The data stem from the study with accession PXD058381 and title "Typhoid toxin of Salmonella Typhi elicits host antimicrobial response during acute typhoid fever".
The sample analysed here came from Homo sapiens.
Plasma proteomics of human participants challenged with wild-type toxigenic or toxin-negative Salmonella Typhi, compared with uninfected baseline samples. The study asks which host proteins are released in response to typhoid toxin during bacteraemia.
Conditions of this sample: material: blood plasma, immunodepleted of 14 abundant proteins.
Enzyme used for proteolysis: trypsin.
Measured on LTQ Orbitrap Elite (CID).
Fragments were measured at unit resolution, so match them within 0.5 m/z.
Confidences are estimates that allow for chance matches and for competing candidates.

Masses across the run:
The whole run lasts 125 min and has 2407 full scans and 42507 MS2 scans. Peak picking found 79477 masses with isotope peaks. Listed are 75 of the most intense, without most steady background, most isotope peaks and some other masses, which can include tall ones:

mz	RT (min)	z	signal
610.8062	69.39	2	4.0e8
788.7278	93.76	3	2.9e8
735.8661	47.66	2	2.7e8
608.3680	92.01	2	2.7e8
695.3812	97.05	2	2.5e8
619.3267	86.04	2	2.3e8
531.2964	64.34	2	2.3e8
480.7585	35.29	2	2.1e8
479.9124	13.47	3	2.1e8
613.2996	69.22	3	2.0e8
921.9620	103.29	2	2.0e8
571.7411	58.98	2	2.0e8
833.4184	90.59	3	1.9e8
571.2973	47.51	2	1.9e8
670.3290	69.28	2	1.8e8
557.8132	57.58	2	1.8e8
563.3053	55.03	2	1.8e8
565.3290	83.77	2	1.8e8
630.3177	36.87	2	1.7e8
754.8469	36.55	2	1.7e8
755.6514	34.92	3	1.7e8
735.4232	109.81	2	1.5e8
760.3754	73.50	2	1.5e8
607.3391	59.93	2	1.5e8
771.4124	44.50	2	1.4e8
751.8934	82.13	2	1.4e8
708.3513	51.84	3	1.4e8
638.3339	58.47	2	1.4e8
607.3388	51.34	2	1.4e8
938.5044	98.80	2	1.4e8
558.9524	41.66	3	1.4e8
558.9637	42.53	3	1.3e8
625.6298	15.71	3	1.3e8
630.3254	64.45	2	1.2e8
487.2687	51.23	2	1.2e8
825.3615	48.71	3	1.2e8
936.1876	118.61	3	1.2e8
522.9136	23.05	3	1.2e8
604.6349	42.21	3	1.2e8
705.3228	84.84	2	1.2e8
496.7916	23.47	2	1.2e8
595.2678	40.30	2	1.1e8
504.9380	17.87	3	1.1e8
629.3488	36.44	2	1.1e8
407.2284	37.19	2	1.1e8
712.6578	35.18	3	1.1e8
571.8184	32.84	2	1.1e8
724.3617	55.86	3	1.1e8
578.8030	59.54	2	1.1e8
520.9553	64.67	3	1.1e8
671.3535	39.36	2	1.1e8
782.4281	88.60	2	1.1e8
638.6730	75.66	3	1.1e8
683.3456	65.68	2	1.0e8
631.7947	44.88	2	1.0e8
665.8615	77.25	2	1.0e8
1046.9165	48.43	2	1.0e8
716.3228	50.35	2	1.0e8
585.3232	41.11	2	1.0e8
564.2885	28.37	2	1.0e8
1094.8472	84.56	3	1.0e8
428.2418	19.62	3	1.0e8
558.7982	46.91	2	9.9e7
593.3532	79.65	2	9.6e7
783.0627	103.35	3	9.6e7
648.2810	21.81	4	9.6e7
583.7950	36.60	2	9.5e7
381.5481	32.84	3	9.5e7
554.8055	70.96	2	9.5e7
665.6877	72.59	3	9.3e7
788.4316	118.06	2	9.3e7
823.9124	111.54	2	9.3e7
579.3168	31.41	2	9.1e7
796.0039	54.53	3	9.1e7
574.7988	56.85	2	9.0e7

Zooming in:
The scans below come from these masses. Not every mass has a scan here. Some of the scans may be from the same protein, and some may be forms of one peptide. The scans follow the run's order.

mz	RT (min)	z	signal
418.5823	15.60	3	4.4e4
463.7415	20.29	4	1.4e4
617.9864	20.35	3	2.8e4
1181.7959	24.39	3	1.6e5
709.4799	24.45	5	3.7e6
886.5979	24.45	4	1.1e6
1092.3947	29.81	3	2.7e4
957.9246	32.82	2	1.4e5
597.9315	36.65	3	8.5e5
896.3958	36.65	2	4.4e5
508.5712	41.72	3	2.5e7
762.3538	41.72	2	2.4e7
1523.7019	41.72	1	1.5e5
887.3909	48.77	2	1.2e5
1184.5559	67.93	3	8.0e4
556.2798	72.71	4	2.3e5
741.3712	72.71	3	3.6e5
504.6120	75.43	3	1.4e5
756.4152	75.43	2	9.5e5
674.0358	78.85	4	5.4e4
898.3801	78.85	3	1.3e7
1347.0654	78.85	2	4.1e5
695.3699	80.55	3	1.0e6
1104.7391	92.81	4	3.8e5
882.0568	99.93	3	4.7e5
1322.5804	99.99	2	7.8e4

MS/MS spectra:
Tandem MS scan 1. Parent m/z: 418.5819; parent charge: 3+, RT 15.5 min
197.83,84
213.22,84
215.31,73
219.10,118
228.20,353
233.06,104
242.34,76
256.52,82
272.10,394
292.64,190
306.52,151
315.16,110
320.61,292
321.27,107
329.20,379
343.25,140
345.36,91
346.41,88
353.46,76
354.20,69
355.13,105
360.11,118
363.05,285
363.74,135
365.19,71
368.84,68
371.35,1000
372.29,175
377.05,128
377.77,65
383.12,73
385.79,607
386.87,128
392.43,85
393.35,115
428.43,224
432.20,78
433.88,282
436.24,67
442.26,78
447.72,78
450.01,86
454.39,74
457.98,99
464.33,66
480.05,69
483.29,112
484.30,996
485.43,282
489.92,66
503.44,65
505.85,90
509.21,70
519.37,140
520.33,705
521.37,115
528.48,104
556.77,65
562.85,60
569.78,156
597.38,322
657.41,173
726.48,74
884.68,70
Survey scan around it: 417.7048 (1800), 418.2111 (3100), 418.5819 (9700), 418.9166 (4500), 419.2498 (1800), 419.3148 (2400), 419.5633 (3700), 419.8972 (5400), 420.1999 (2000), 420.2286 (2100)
Peptide call: QKNLLGSGPALR - 35% / something unlisted - 65%
Marked peaks: 657.41 [y7] | 329.20 [y7²⁺] | 385.79 [y8²⁺] | 442.26 [y9²⁺] | 484.30 [b4] | 597.38 [b5] | 354.20 [b3-NH3] | 343.25 [a3] | 371.35 [b7²⁺ or b3] | 485.43 [b4 M+1]

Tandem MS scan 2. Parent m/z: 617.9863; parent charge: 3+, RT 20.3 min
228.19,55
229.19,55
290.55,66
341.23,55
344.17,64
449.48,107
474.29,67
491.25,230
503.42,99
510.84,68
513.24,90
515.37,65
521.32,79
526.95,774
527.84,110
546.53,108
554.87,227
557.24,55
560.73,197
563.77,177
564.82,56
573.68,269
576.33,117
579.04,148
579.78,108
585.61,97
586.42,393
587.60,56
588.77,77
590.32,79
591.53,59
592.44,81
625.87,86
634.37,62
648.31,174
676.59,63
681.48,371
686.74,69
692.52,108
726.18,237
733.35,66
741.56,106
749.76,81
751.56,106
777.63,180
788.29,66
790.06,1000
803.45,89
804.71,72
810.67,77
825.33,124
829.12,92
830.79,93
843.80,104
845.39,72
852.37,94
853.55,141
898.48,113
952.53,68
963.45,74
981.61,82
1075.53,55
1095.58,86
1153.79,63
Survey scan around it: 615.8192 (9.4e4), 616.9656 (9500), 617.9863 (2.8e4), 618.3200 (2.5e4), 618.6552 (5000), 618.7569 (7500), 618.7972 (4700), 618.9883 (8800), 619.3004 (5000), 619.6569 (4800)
Peptide call: DGTPGEKGEKGDPGLIGPK - 99%
Marked peaks: 681.48 [y7] | 341.23 [y7²⁺] | 981.61 [y10] | 648.31 [y13²⁺] | 741.56 [y15²⁺] | 790.06 [y16²⁺] | 526.95 [y16³⁺] | 579.78 [y18³⁺] | 557.24 [b6] | 586.42 [b12²⁺] | 625.87 [b13-H2O²⁺] | 491.25 [y10²⁺ or b10-H2O²⁺] | 853.55 [y9 or b18²⁺]

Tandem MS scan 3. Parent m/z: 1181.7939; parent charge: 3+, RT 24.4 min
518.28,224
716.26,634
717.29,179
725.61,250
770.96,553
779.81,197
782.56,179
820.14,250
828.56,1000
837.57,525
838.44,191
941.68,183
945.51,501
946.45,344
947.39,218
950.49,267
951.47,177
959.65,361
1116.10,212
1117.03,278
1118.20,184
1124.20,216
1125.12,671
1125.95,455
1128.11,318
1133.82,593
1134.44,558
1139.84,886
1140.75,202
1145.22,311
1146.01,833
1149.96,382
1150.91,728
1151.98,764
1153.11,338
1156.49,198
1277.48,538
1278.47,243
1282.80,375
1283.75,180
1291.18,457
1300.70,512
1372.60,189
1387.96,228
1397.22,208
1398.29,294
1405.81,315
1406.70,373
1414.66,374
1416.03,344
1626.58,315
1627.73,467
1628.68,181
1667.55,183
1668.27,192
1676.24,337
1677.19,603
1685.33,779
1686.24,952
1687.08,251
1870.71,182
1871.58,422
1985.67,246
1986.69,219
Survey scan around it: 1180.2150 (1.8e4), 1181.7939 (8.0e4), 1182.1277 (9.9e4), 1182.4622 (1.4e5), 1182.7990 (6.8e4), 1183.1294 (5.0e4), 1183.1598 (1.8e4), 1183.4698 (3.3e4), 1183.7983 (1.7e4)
Peptide call: LRC(cam)NGDNDC(cam)GDFSDEDDC(cam)ESEPRPPC(cam)RDR - 90%
Marked peaks: 779.81 [y12²⁺] | 837.57 [y13²⁺] | 959.65 [y15²⁺] | 1133.82 [y18²⁺] | 1414.66 [y23²⁺] | 716.26 [b6] | 945.51 [b8] | 1277.48 [b11] | 1626.58 [b14] | 1870.71 [b16] | 1985.67 [b17] | 1372.60 [b23²⁺] | 1627.73 [b27²⁺] | 1685.33 [b28²⁺] | 950.49 [y15-H2O²⁺] | 1676.24 [b28-H2O²⁺] | 717.29 [b6 M+1] | 946.45 [b8 M+1] | 1278.47 [b11 M+1] | 1986.69 [b17 M+1]

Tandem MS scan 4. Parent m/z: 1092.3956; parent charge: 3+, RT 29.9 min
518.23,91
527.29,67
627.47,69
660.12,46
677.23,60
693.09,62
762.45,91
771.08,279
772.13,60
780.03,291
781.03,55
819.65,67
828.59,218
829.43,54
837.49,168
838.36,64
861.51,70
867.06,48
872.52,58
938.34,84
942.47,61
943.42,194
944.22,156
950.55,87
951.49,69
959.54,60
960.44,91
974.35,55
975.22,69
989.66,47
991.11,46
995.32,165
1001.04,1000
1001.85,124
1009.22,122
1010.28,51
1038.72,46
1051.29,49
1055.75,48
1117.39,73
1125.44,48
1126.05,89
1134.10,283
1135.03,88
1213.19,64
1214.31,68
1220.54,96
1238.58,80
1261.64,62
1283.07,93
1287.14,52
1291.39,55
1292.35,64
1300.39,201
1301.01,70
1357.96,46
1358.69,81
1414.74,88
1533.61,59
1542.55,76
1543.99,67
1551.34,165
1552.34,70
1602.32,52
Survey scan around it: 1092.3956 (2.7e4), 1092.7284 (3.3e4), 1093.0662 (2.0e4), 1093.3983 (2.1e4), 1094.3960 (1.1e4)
Peptide call: C(cam)N(deam)GDNDC(cam)GDFSDEDDC(cam)ESEPRPPC(cam)RDR - 40% / C(cam)NGDN(deam)DC(cam)GDFSDEDDC(cam)ESEPRPPC(cam)RDR - 5% / something unlisted - 55%
Marked peaks for the leading candidate: 780.03 [y12²⁺] | 959.54 [y15²⁺] | 1134.10 [y18²⁺] | 1300.39 [y21²⁺] | 1357.96 [y22²⁺] | 1414.74 [y23²⁺] | 1001.04 [y25³⁺] | 677.23 [b6] | 1358.69 [b12] | 1238.58 [b21²⁺] | 1287.14 [b22²⁺] | 1551.34 [b26²⁺] | 828.59 [y13-H2O²⁺] | 950.55 [y15-H2O²⁺] | 837.49 [b7 or y13²⁺]

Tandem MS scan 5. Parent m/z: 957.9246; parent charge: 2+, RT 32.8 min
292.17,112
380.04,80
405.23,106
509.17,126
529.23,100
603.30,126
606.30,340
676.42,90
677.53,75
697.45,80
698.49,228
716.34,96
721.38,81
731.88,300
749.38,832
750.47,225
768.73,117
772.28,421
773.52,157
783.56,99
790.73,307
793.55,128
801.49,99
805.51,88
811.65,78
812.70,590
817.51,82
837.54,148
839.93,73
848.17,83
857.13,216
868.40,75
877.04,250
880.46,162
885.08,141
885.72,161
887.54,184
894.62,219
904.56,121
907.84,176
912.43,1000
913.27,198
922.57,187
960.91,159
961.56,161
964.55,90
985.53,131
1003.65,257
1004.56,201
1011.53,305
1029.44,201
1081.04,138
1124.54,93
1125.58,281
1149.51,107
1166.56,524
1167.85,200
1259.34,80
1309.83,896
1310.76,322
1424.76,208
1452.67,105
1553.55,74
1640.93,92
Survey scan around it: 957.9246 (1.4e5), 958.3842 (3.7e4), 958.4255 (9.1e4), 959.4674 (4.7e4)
Peptide call: AMC(cam)QN(deam)GKLVYPSC(cam)EEK - 98%
Marked peaks: 405.23 [y3] | 749.38 [y6] | 912.43 [y7] | 1011.53 [y8] | 1124.54 [y9] | 1309.83 [y11] | 1424.76 [y12] | 857.13 [y14²⁺] | 922.57 [y15²⁺] | 606.30 [b5] | 904.56 [b8] | 1003.65 [b9] | 1166.56 [b10] | 885.08 [b15²⁺] | 887.54 [b8-NH3] | 985.53 [b9-H2O] | 1149.51 [b10-NH3] | 811.65 [b14-H2O²⁺] | 750.47 [y6 M+1] | 913.27 [y7 M+1] | 1004.56 [b9 M+1] | 1310.76 [y11 M+1]

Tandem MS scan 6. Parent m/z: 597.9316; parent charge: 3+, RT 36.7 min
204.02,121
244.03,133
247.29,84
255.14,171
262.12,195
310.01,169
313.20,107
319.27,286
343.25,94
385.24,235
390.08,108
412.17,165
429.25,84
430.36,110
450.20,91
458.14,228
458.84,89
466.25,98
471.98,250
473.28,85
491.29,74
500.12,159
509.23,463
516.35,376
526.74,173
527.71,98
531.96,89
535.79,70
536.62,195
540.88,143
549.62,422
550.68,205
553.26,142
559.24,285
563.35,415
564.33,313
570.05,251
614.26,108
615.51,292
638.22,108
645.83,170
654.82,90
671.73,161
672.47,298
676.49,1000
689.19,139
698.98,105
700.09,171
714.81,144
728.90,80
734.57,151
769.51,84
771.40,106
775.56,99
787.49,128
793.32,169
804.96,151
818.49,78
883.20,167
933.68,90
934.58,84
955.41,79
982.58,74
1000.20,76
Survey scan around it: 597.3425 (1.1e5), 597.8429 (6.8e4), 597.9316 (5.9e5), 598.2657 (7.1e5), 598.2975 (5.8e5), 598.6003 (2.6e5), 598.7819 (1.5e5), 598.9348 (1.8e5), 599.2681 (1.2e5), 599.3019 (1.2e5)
Peptide call: C(cam)HTC(cam)QN(deam)GGTVILMDGK - 95%
Marked peaks: 204.02 [y2] | 319.27 [y3] | 450.20 [y4] | 563.35 [y5] | 676.49 [y6] | 775.56 [y7] | 933.68 [y9] | 553.26 [y11²⁺] | 559.24 [b4] | 509.23 [b9²⁺] | 615.51 [b11²⁺]

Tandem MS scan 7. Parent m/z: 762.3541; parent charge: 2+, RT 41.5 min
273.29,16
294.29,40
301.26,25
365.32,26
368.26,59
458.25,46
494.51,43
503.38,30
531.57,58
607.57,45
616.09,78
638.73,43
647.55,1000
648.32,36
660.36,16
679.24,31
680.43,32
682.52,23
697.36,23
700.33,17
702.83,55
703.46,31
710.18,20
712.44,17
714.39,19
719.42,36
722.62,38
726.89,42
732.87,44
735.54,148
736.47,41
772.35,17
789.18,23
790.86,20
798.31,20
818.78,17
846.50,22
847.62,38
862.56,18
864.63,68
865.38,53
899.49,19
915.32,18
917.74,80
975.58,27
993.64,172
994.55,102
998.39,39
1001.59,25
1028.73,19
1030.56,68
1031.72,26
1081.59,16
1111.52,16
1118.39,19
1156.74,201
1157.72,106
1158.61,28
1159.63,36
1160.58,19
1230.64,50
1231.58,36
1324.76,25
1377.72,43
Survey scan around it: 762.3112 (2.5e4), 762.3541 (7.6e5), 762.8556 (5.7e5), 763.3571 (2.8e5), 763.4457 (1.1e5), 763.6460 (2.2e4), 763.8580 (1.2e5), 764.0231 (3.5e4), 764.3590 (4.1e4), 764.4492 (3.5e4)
Peptide call: TEHYEEQIEAFK - 99%
Marked peaks: 294.29 [y2] | 365.32 [y3] | 494.51 [y4] | 607.57 [y5] | 735.54 [y6] | 864.63 [y7] | 993.64 [y8] | 1156.74 [y9] | 647.55 [y10²⁺] | 368.26 [b3] | 660.36 [b5] | 1030.56 [b8] | 1159.63 [b9] | 1230.64 [b10] | 1377.72 [b11] | 846.50 [y7-H2O] | 847.62 [y7-NH3] | 975.58 [y8-H2O] | 899.49 [b7-H2O] | 503.38 [a4] | 736.47 [y6 M+1] | 994.55 [y8 M+1] | 1031.72 [b8 M+1] | 1157.72 [y9 M+1] | 1160.58 [b9 M+1] | 1231.58 [b10 M+1]

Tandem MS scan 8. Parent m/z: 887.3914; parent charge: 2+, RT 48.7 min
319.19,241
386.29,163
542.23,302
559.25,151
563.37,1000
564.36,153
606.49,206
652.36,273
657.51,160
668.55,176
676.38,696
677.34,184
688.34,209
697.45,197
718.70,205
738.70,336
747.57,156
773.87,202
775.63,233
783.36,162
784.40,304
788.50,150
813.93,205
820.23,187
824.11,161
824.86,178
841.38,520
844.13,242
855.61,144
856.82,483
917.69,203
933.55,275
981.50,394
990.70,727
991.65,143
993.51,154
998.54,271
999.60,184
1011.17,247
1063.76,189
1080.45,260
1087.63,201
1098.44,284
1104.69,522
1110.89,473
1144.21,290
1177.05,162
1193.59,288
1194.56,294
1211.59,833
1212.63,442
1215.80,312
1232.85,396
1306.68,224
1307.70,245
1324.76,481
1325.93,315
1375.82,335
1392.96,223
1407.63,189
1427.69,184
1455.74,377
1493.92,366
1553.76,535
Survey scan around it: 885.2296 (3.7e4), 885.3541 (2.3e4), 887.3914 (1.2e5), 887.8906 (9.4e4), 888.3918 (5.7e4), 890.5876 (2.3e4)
Against scan 6, this peptide measures about 18.00 Da lighter. Shared peaks include that scan's y3, y5, y6, y7 and y9. Shifted by that mass, divided by the ion's charge: scan 6's b11²⁺ to 606.49.
Peptide call: C(pyrocam)HTC(cam)QNGGTVILMDGK - 75% / something unlisted - 25%
Marked peaks: 319.19 [y3] | 563.37 [y5] | 676.38 [y6] | 775.63 [y7] | 933.55 [y9] | 990.70 [y10] | 1104.69 [y11] | 1232.85 [y12] | 1493.92 [y14] | 747.57 [y14²⁺] | 542.23 [b4] | 784.40 [b6] | 841.38 [b7] | 1098.44 [b10] | 1211.59 [b11] | 606.49 [b11²⁺] | 1324.76 [b12] | 1455.74 [b13] | 1087.63 [y11-NH3] | 652.36 [b5-H2O] | 981.50 [b9-H2O] | 1080.45 [b10-H2O] | 1193.59 [b11-H2O] | 1194.56 [b11-NH3] | 1306.68 [b12-H2O] | 1307.70 [b12-NH3] | 1553.76 [b14-NH3] | 1427.69 [a13] | 564.36 [y5 M+1] | 677.34 [y6 M+1] | 991.65 [y10 M+1] | 1212.63 [b11 M+1] | 1325.93 [b12 M+1]

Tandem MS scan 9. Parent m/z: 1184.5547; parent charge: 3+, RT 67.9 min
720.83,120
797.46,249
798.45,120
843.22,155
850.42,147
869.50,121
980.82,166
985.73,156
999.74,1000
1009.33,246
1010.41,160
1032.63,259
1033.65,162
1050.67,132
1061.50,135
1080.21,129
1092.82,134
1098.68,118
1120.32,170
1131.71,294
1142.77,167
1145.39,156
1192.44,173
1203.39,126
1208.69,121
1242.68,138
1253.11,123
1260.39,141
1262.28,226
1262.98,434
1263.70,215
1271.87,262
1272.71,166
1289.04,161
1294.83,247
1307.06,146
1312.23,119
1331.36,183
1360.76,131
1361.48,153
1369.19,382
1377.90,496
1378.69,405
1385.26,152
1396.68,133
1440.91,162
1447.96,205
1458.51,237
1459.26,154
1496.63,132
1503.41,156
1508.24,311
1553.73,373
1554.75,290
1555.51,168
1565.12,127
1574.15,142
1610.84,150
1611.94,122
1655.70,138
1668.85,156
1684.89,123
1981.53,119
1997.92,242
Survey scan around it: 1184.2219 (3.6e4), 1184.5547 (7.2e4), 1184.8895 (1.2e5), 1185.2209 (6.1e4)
Peptide call: KIYMTC(cam)PDC(cam)PSSIPTDSSNHQVLEAATESLAK at M+1 - 70% / KIYMTC(cam)PDC(cam)PSSIPTDSSN(deam)HQVLEAATESLAK - 15% / something unlisted - 15%
Marked peaks for the leading candidate: 1032.63 [y10] | 1131.71 [y11] | 1396.68 [y13] | 1684.89 [y16] | 843.22 [y16²⁺] | 1997.92 [y19] | 999.74 [y19²⁺] | 1271.87 [y24²⁺] | 1377.90 [y26²⁺] | 1508.24 [y28²⁺] | 797.46 [b6] | 720.83 [b12²⁺] | 1553.73 [b13] | 1260.39 [b22²⁺] | 1610.84 [b29²⁺] | 1242.68 [y12-NH3] | 798.45 [b6 M+1] | 1033.65 [y10 M+1] | 1554.75 [b13 M+1]

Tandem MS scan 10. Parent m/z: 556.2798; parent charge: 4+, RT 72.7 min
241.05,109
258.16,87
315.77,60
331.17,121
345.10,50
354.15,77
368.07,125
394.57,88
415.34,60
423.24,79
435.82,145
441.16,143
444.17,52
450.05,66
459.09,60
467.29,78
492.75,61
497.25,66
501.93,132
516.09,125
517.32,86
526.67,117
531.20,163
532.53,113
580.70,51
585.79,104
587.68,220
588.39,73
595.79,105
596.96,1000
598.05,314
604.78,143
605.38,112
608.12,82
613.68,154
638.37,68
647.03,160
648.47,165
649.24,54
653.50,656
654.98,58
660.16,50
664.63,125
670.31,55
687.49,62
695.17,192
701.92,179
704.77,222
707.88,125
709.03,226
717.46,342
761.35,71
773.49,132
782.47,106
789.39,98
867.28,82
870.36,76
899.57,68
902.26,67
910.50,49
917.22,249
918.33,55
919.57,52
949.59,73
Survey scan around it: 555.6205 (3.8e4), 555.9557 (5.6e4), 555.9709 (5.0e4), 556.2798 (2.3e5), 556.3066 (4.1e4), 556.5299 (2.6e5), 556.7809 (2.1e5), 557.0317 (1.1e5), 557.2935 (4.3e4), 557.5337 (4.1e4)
Peptide call: TEHYEEQIEAFKSIIQEK - 99%
Marked peaks: 315.77 [y5²⁺] | 423.24 [y7²⁺] | 532.53 [y9²⁺] | 596.96 [y10²⁺] | 653.50 [y11²⁺] | 707.88 [y17³⁺] | 368.07 [b3] | 531.20 [b4] | 660.16 [b5] | 789.39 [b6] | 917.22 [b7] | 258.16 [y2-H2O] | 717.46 [y6 or y12²⁺] | 918.33 [b7 M+1]

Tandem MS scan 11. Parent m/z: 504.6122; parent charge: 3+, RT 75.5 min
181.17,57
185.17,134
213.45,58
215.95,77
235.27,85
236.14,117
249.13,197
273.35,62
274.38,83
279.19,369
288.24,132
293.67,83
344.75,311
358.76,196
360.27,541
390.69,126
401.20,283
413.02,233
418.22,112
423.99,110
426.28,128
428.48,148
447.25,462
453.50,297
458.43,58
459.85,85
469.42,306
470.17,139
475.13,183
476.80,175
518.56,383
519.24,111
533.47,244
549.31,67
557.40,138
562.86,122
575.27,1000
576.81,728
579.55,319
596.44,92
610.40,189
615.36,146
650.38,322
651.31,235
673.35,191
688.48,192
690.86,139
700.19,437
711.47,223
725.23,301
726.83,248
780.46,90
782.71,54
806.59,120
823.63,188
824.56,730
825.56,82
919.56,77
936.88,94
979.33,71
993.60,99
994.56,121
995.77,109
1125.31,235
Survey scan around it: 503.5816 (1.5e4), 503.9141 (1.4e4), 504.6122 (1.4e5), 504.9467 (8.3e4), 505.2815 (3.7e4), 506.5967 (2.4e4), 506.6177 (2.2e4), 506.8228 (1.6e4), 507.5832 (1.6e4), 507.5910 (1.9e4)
Peptide call: LVAYYTLIGASGQR - 99%
Marked peaks: 360.27 [y3] | 575.27 [y6] | 288.24 [y6²⁺] | 688.48 [y7] | 344.75 [y7²⁺] | 401.20 [y8²⁺] | 650.38 [y12²⁺] | 700.19 [y13²⁺] | 610.40 [b5] | 711.47 [b6] | 824.56 [b7] | 413.02 [b7²⁺] | 469.42 [b8²⁺] | 994.56 [b9] | 576.81 [b11²⁺] | 557.40 [y6-H2O] | 919.56 [b8-H2O] | 596.44 [b12-H2O²⁺] | 185.17 [a2] | 447.25 [y4 or b4] | 533.47 [y10²⁺ or b10²⁺] | 825.56 [b7 M+1]

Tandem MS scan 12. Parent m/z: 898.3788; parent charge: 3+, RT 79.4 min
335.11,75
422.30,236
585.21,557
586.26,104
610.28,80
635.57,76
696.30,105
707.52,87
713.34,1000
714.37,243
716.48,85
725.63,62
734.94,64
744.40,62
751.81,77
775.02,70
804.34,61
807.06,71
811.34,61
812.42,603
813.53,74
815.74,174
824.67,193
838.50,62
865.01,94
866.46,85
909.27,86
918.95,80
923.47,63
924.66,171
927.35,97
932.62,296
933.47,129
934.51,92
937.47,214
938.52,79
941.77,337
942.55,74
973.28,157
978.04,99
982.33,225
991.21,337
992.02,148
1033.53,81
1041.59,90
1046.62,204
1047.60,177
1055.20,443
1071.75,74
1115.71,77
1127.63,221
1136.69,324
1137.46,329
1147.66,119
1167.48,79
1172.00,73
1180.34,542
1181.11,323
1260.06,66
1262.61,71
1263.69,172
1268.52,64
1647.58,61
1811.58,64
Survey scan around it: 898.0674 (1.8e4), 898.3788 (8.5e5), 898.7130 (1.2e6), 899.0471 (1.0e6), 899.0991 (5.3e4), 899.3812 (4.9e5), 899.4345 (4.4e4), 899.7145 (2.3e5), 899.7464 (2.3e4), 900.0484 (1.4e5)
Peptide call: GNDDHWIVDTDYDTYAVQYSC(cam)R - 99%
Marked peaks: 335.11 [y2] | 422.30 [y3] | 585.21 [y4] | 713.34 [y5] | 812.42 [y6] | 1147.66 [y9] | 1262.61 [y10] | 838.50 [b7] | 937.47 [b8] | 1268.52 [b11] | 716.48 [b12²⁺] | 1647.58 [b14] | 824.67 [b14²⁺] | 941.77 [b16²⁺] | 991.21 [b17²⁺] | 1055.20 [b18²⁺] | 1136.69 [b19²⁺] | 1180.34 [b20²⁺] | 1260.06 [b21²⁺] | 696.30 [y5-NH3] | 866.46 [y7-NH3] | 707.52 [b12-H2O²⁺] | 932.62 [b16-H2O²⁺] | 1127.63 [b19-H2O²⁺] | 1046.62 [y8 or b18-NH3²⁺] | 586.26 [y4 M+1] | 714.37 [y5 M+1] | 813.53 [y6 M+1] | 938.52 [b8 M+1]

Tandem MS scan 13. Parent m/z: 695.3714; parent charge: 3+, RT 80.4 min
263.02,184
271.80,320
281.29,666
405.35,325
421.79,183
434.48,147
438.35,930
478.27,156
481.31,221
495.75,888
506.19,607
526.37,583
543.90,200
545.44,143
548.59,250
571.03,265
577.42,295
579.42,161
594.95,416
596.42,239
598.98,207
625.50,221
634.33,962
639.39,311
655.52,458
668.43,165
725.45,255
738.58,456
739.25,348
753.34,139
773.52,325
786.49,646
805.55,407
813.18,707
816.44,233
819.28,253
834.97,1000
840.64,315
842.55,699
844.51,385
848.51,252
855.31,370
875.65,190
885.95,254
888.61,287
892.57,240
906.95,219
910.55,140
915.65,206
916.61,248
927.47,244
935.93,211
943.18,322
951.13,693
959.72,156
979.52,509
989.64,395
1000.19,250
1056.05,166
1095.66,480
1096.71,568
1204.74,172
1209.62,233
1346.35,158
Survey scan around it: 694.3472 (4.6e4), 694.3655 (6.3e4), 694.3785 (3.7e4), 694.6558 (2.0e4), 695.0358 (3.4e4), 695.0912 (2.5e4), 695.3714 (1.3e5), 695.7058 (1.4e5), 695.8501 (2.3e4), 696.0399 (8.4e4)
Peptide call: (fo)-VRVELLHNPAFC(cam)SLATTK - 35% / something unlisted - 65%
Marked peaks: 927.47 [y8] | 1095.66 [y10] | 548.59 [y10²⁺] | 1209.62 [y11] | 625.50 [b5] | 738.58 [b6] | 875.65 [b7] | 438.35 [b7²⁺] | 989.64 [b8] | 495.75 [b8²⁺] | 543.90 [b9²⁺] | 579.42 [b10²⁺] | 596.42 [y11-H2O²⁺]

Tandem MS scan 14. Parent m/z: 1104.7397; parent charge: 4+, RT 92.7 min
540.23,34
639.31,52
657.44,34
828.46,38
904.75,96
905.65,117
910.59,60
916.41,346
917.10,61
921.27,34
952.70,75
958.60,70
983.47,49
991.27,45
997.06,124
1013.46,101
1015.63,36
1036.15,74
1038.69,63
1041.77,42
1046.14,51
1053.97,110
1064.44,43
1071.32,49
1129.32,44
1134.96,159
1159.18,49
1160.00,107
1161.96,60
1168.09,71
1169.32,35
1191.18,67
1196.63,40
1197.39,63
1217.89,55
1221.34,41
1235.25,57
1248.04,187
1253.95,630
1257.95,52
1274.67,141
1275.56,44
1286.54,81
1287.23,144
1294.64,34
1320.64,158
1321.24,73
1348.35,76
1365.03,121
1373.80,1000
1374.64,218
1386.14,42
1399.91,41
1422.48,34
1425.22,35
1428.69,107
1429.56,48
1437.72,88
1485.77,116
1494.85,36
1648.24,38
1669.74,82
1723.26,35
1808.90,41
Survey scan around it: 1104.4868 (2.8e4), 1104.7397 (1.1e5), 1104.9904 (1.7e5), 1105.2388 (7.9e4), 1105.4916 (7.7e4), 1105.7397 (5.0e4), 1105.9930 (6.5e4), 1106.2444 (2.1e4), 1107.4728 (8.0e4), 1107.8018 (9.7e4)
Peptide call: EEVVTVGNSVNEGLNQPTDDSC(cam)FDPYTVSHYAVGDEWER at M+1 - 85% / something unlisted - 15%
Marked peaks: 1808.90 [y15] | 904.75 [y15²⁺] | 1036.15 [y17²⁺] | 1274.67 [y21²⁺] | 1373.80 [y23²⁺] | 916.41 [y23³⁺] | 1437.72 [y24²⁺] | 1494.85 [y25²⁺] | 997.06 [y25³⁺] | 1134.96 [y29³⁺] | 1253.95 [y33³⁺] | 1320.64 [y35³⁺] | 657.44 [b6] | 828.46 [b8] | 1669.74 [b16] | 1428.69 [y24-H2O²⁺] | 1485.77 [y25-H2O²⁺] | 540.23 [b5-H2O] | 639.31 [b6-H2O] | 1425.22 [b26-H2O²⁺] | 1286.54 [a13 or y34³⁺] | 1365.03 [y23-NH3²⁺ or y23-H2O²⁺]

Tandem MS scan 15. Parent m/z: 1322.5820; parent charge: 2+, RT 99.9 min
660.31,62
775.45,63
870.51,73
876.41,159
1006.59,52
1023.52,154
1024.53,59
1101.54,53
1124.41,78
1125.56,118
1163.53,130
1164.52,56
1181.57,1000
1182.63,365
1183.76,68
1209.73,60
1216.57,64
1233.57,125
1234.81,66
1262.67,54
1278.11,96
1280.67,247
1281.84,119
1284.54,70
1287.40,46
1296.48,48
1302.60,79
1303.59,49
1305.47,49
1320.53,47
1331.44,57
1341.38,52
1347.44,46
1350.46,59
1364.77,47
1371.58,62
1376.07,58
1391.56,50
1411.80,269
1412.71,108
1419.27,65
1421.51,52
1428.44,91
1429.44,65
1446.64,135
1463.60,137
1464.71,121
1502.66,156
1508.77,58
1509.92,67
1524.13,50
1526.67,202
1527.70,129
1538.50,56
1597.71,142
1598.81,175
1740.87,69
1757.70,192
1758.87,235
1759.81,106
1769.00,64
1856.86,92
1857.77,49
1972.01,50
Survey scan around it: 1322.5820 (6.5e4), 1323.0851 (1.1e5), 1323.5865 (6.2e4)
Peptide call: LLNNW(diox)DVC(cam)ADMVGTFTDTEDPAK - 85% / something unlisted - 15%
Marked peaks: 660.31 [y6] | 775.45 [y7] | 876.41 [y8] | 1023.52 [y9] | 1124.41 [y10] | 1181.57 [y11] | 1280.67 [y12] | 1411.80 [y13] | 1526.67 [y14] | 1597.71 [y15] | 1757.70 [y16] | 1856.86 [y17] | 1972.01 [y18] | 1209.73 [y21²⁺] | 1233.57 [b10] | 1463.60 [b12] | 1163.53 [y11-H2O] | 1262.67 [y12-H2O] | 1508.77 [y14-H2O] | 870.51 [b7-NH3] | 1101.54 [b9-NH3] | 1216.57 [b10-NH3] | 1446.64 [b12-NH3] | 1502.66 [b13-H2O] | 1024.53 [y9 M+1] | 1182.63 [y11 M+1] | 1281.84 [y12 M+1] | 1412.71 [y13 M+1] | 1464.71 [b12 M+1] | 1509.92 [y14-H2O M+1] | 1527.70 [y14 M+1] | 1598.81 [y15 M+1] | 1758.87 [y16 M+1] | 1857.77 [y17 M+1]

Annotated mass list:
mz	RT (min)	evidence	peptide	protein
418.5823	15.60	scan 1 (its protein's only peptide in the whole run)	QKNLLGSGPALR (only a guess)	ZMYM6, if the peptide is right (rests on one peptide)
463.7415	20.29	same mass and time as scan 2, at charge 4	DGTPGEKGEKGDPGLIGPK	ADIPOQ
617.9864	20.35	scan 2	DGTPGEKGEKGDPGLIGPK	ADIPOQ
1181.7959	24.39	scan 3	LRC(cam)NGDNDC(cam)GDFSDEDDC(cam)ESEPRPPC(cam)RDR	C9
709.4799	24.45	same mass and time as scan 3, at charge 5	LRC(cam)NGDNDC(cam)GDFSDEDDC(cam)ESEPRPPC(cam)RDR	C9
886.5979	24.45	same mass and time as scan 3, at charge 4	LRC(cam)NGDNDC(cam)GDFSDEDDC(cam)ESEPRPPC(cam)RDR	C9
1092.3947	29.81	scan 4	C(cam)N(deam)GDNDC(cam)GDFSDEDDC(cam)ESEPRPPC(cam)RDR (only a guess)	C9, if the peptide is right
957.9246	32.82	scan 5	AMC(cam)QN(deam)GKLVYPSC(cam)EEK	CFHR2
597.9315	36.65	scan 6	C(cam)HTC(cam)QN(deam)GGTVILMDGK	C9
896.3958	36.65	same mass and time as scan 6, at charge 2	C(cam)HTC(cam)QN(deam)GGTVILMDGK	C9
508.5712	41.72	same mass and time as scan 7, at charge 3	TEHYEEQIEAFK	C9
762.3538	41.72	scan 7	TEHYEEQIEAFK	C9
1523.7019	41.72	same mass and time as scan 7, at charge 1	TEHYEEQIEAFK	C9
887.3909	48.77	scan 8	C(pyrocam)HTC(cam)QNGGTVILMDGK (uncertain)	C9, if the peptide is right
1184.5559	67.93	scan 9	KIYMTC(cam)PDC(cam)PSSIPTDSSNHQVLEAATESLAK at M+1 (uncertain)	FETUB
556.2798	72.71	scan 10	TEHYEEQIEAFKSIIQEK	C9
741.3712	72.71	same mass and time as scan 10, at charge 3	TEHYEEQIEAFKSIIQEK	C9
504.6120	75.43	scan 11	LVAYYTLIGASGQR	C3
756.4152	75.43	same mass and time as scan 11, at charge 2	LVAYYTLIGASGQR	C3
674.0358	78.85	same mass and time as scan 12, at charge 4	GNDDHWIVDTDYDTYAVQYSC(cam)R	RBP4
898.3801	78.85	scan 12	GNDDHWIVDTDYDTYAVQYSC(cam)R	RBP4
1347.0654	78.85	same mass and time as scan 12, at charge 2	GNDDHWIVDTDYDTYAVQYSC(cam)R	RBP4
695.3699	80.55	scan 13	(fo)-VRVELLHNPAFC(cam)SLATTK (only a guess)	C3, if the peptide is right
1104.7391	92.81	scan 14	EEVVTVGNSVNEGLNQPTDDSC(cam)FDPYTVSHYAVGDEWER at M+1	FN1
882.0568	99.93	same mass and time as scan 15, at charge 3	LLNNW(diox)DVC(cam)ADMVGTFTDTEDPAK	RBP4
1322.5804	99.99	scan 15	LLNNW(diox)DVC(cam)ADMVGTFTDTEDPAK	RBP4

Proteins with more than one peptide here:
- Scans 3, 6, 7 and 10: 4 peptides of Complement component C9 (C9, P02748). These scans cover residues 117-145, 214-231 and 510-525 of its 559 residues. Scans 4 and 8 may belong here too.
- Scans 12 and 15: 2 peptides of Retinol-binding protein 4 (RBP4, P02753). These scans cover residues 81-103 and 118-139 of its 201 residues.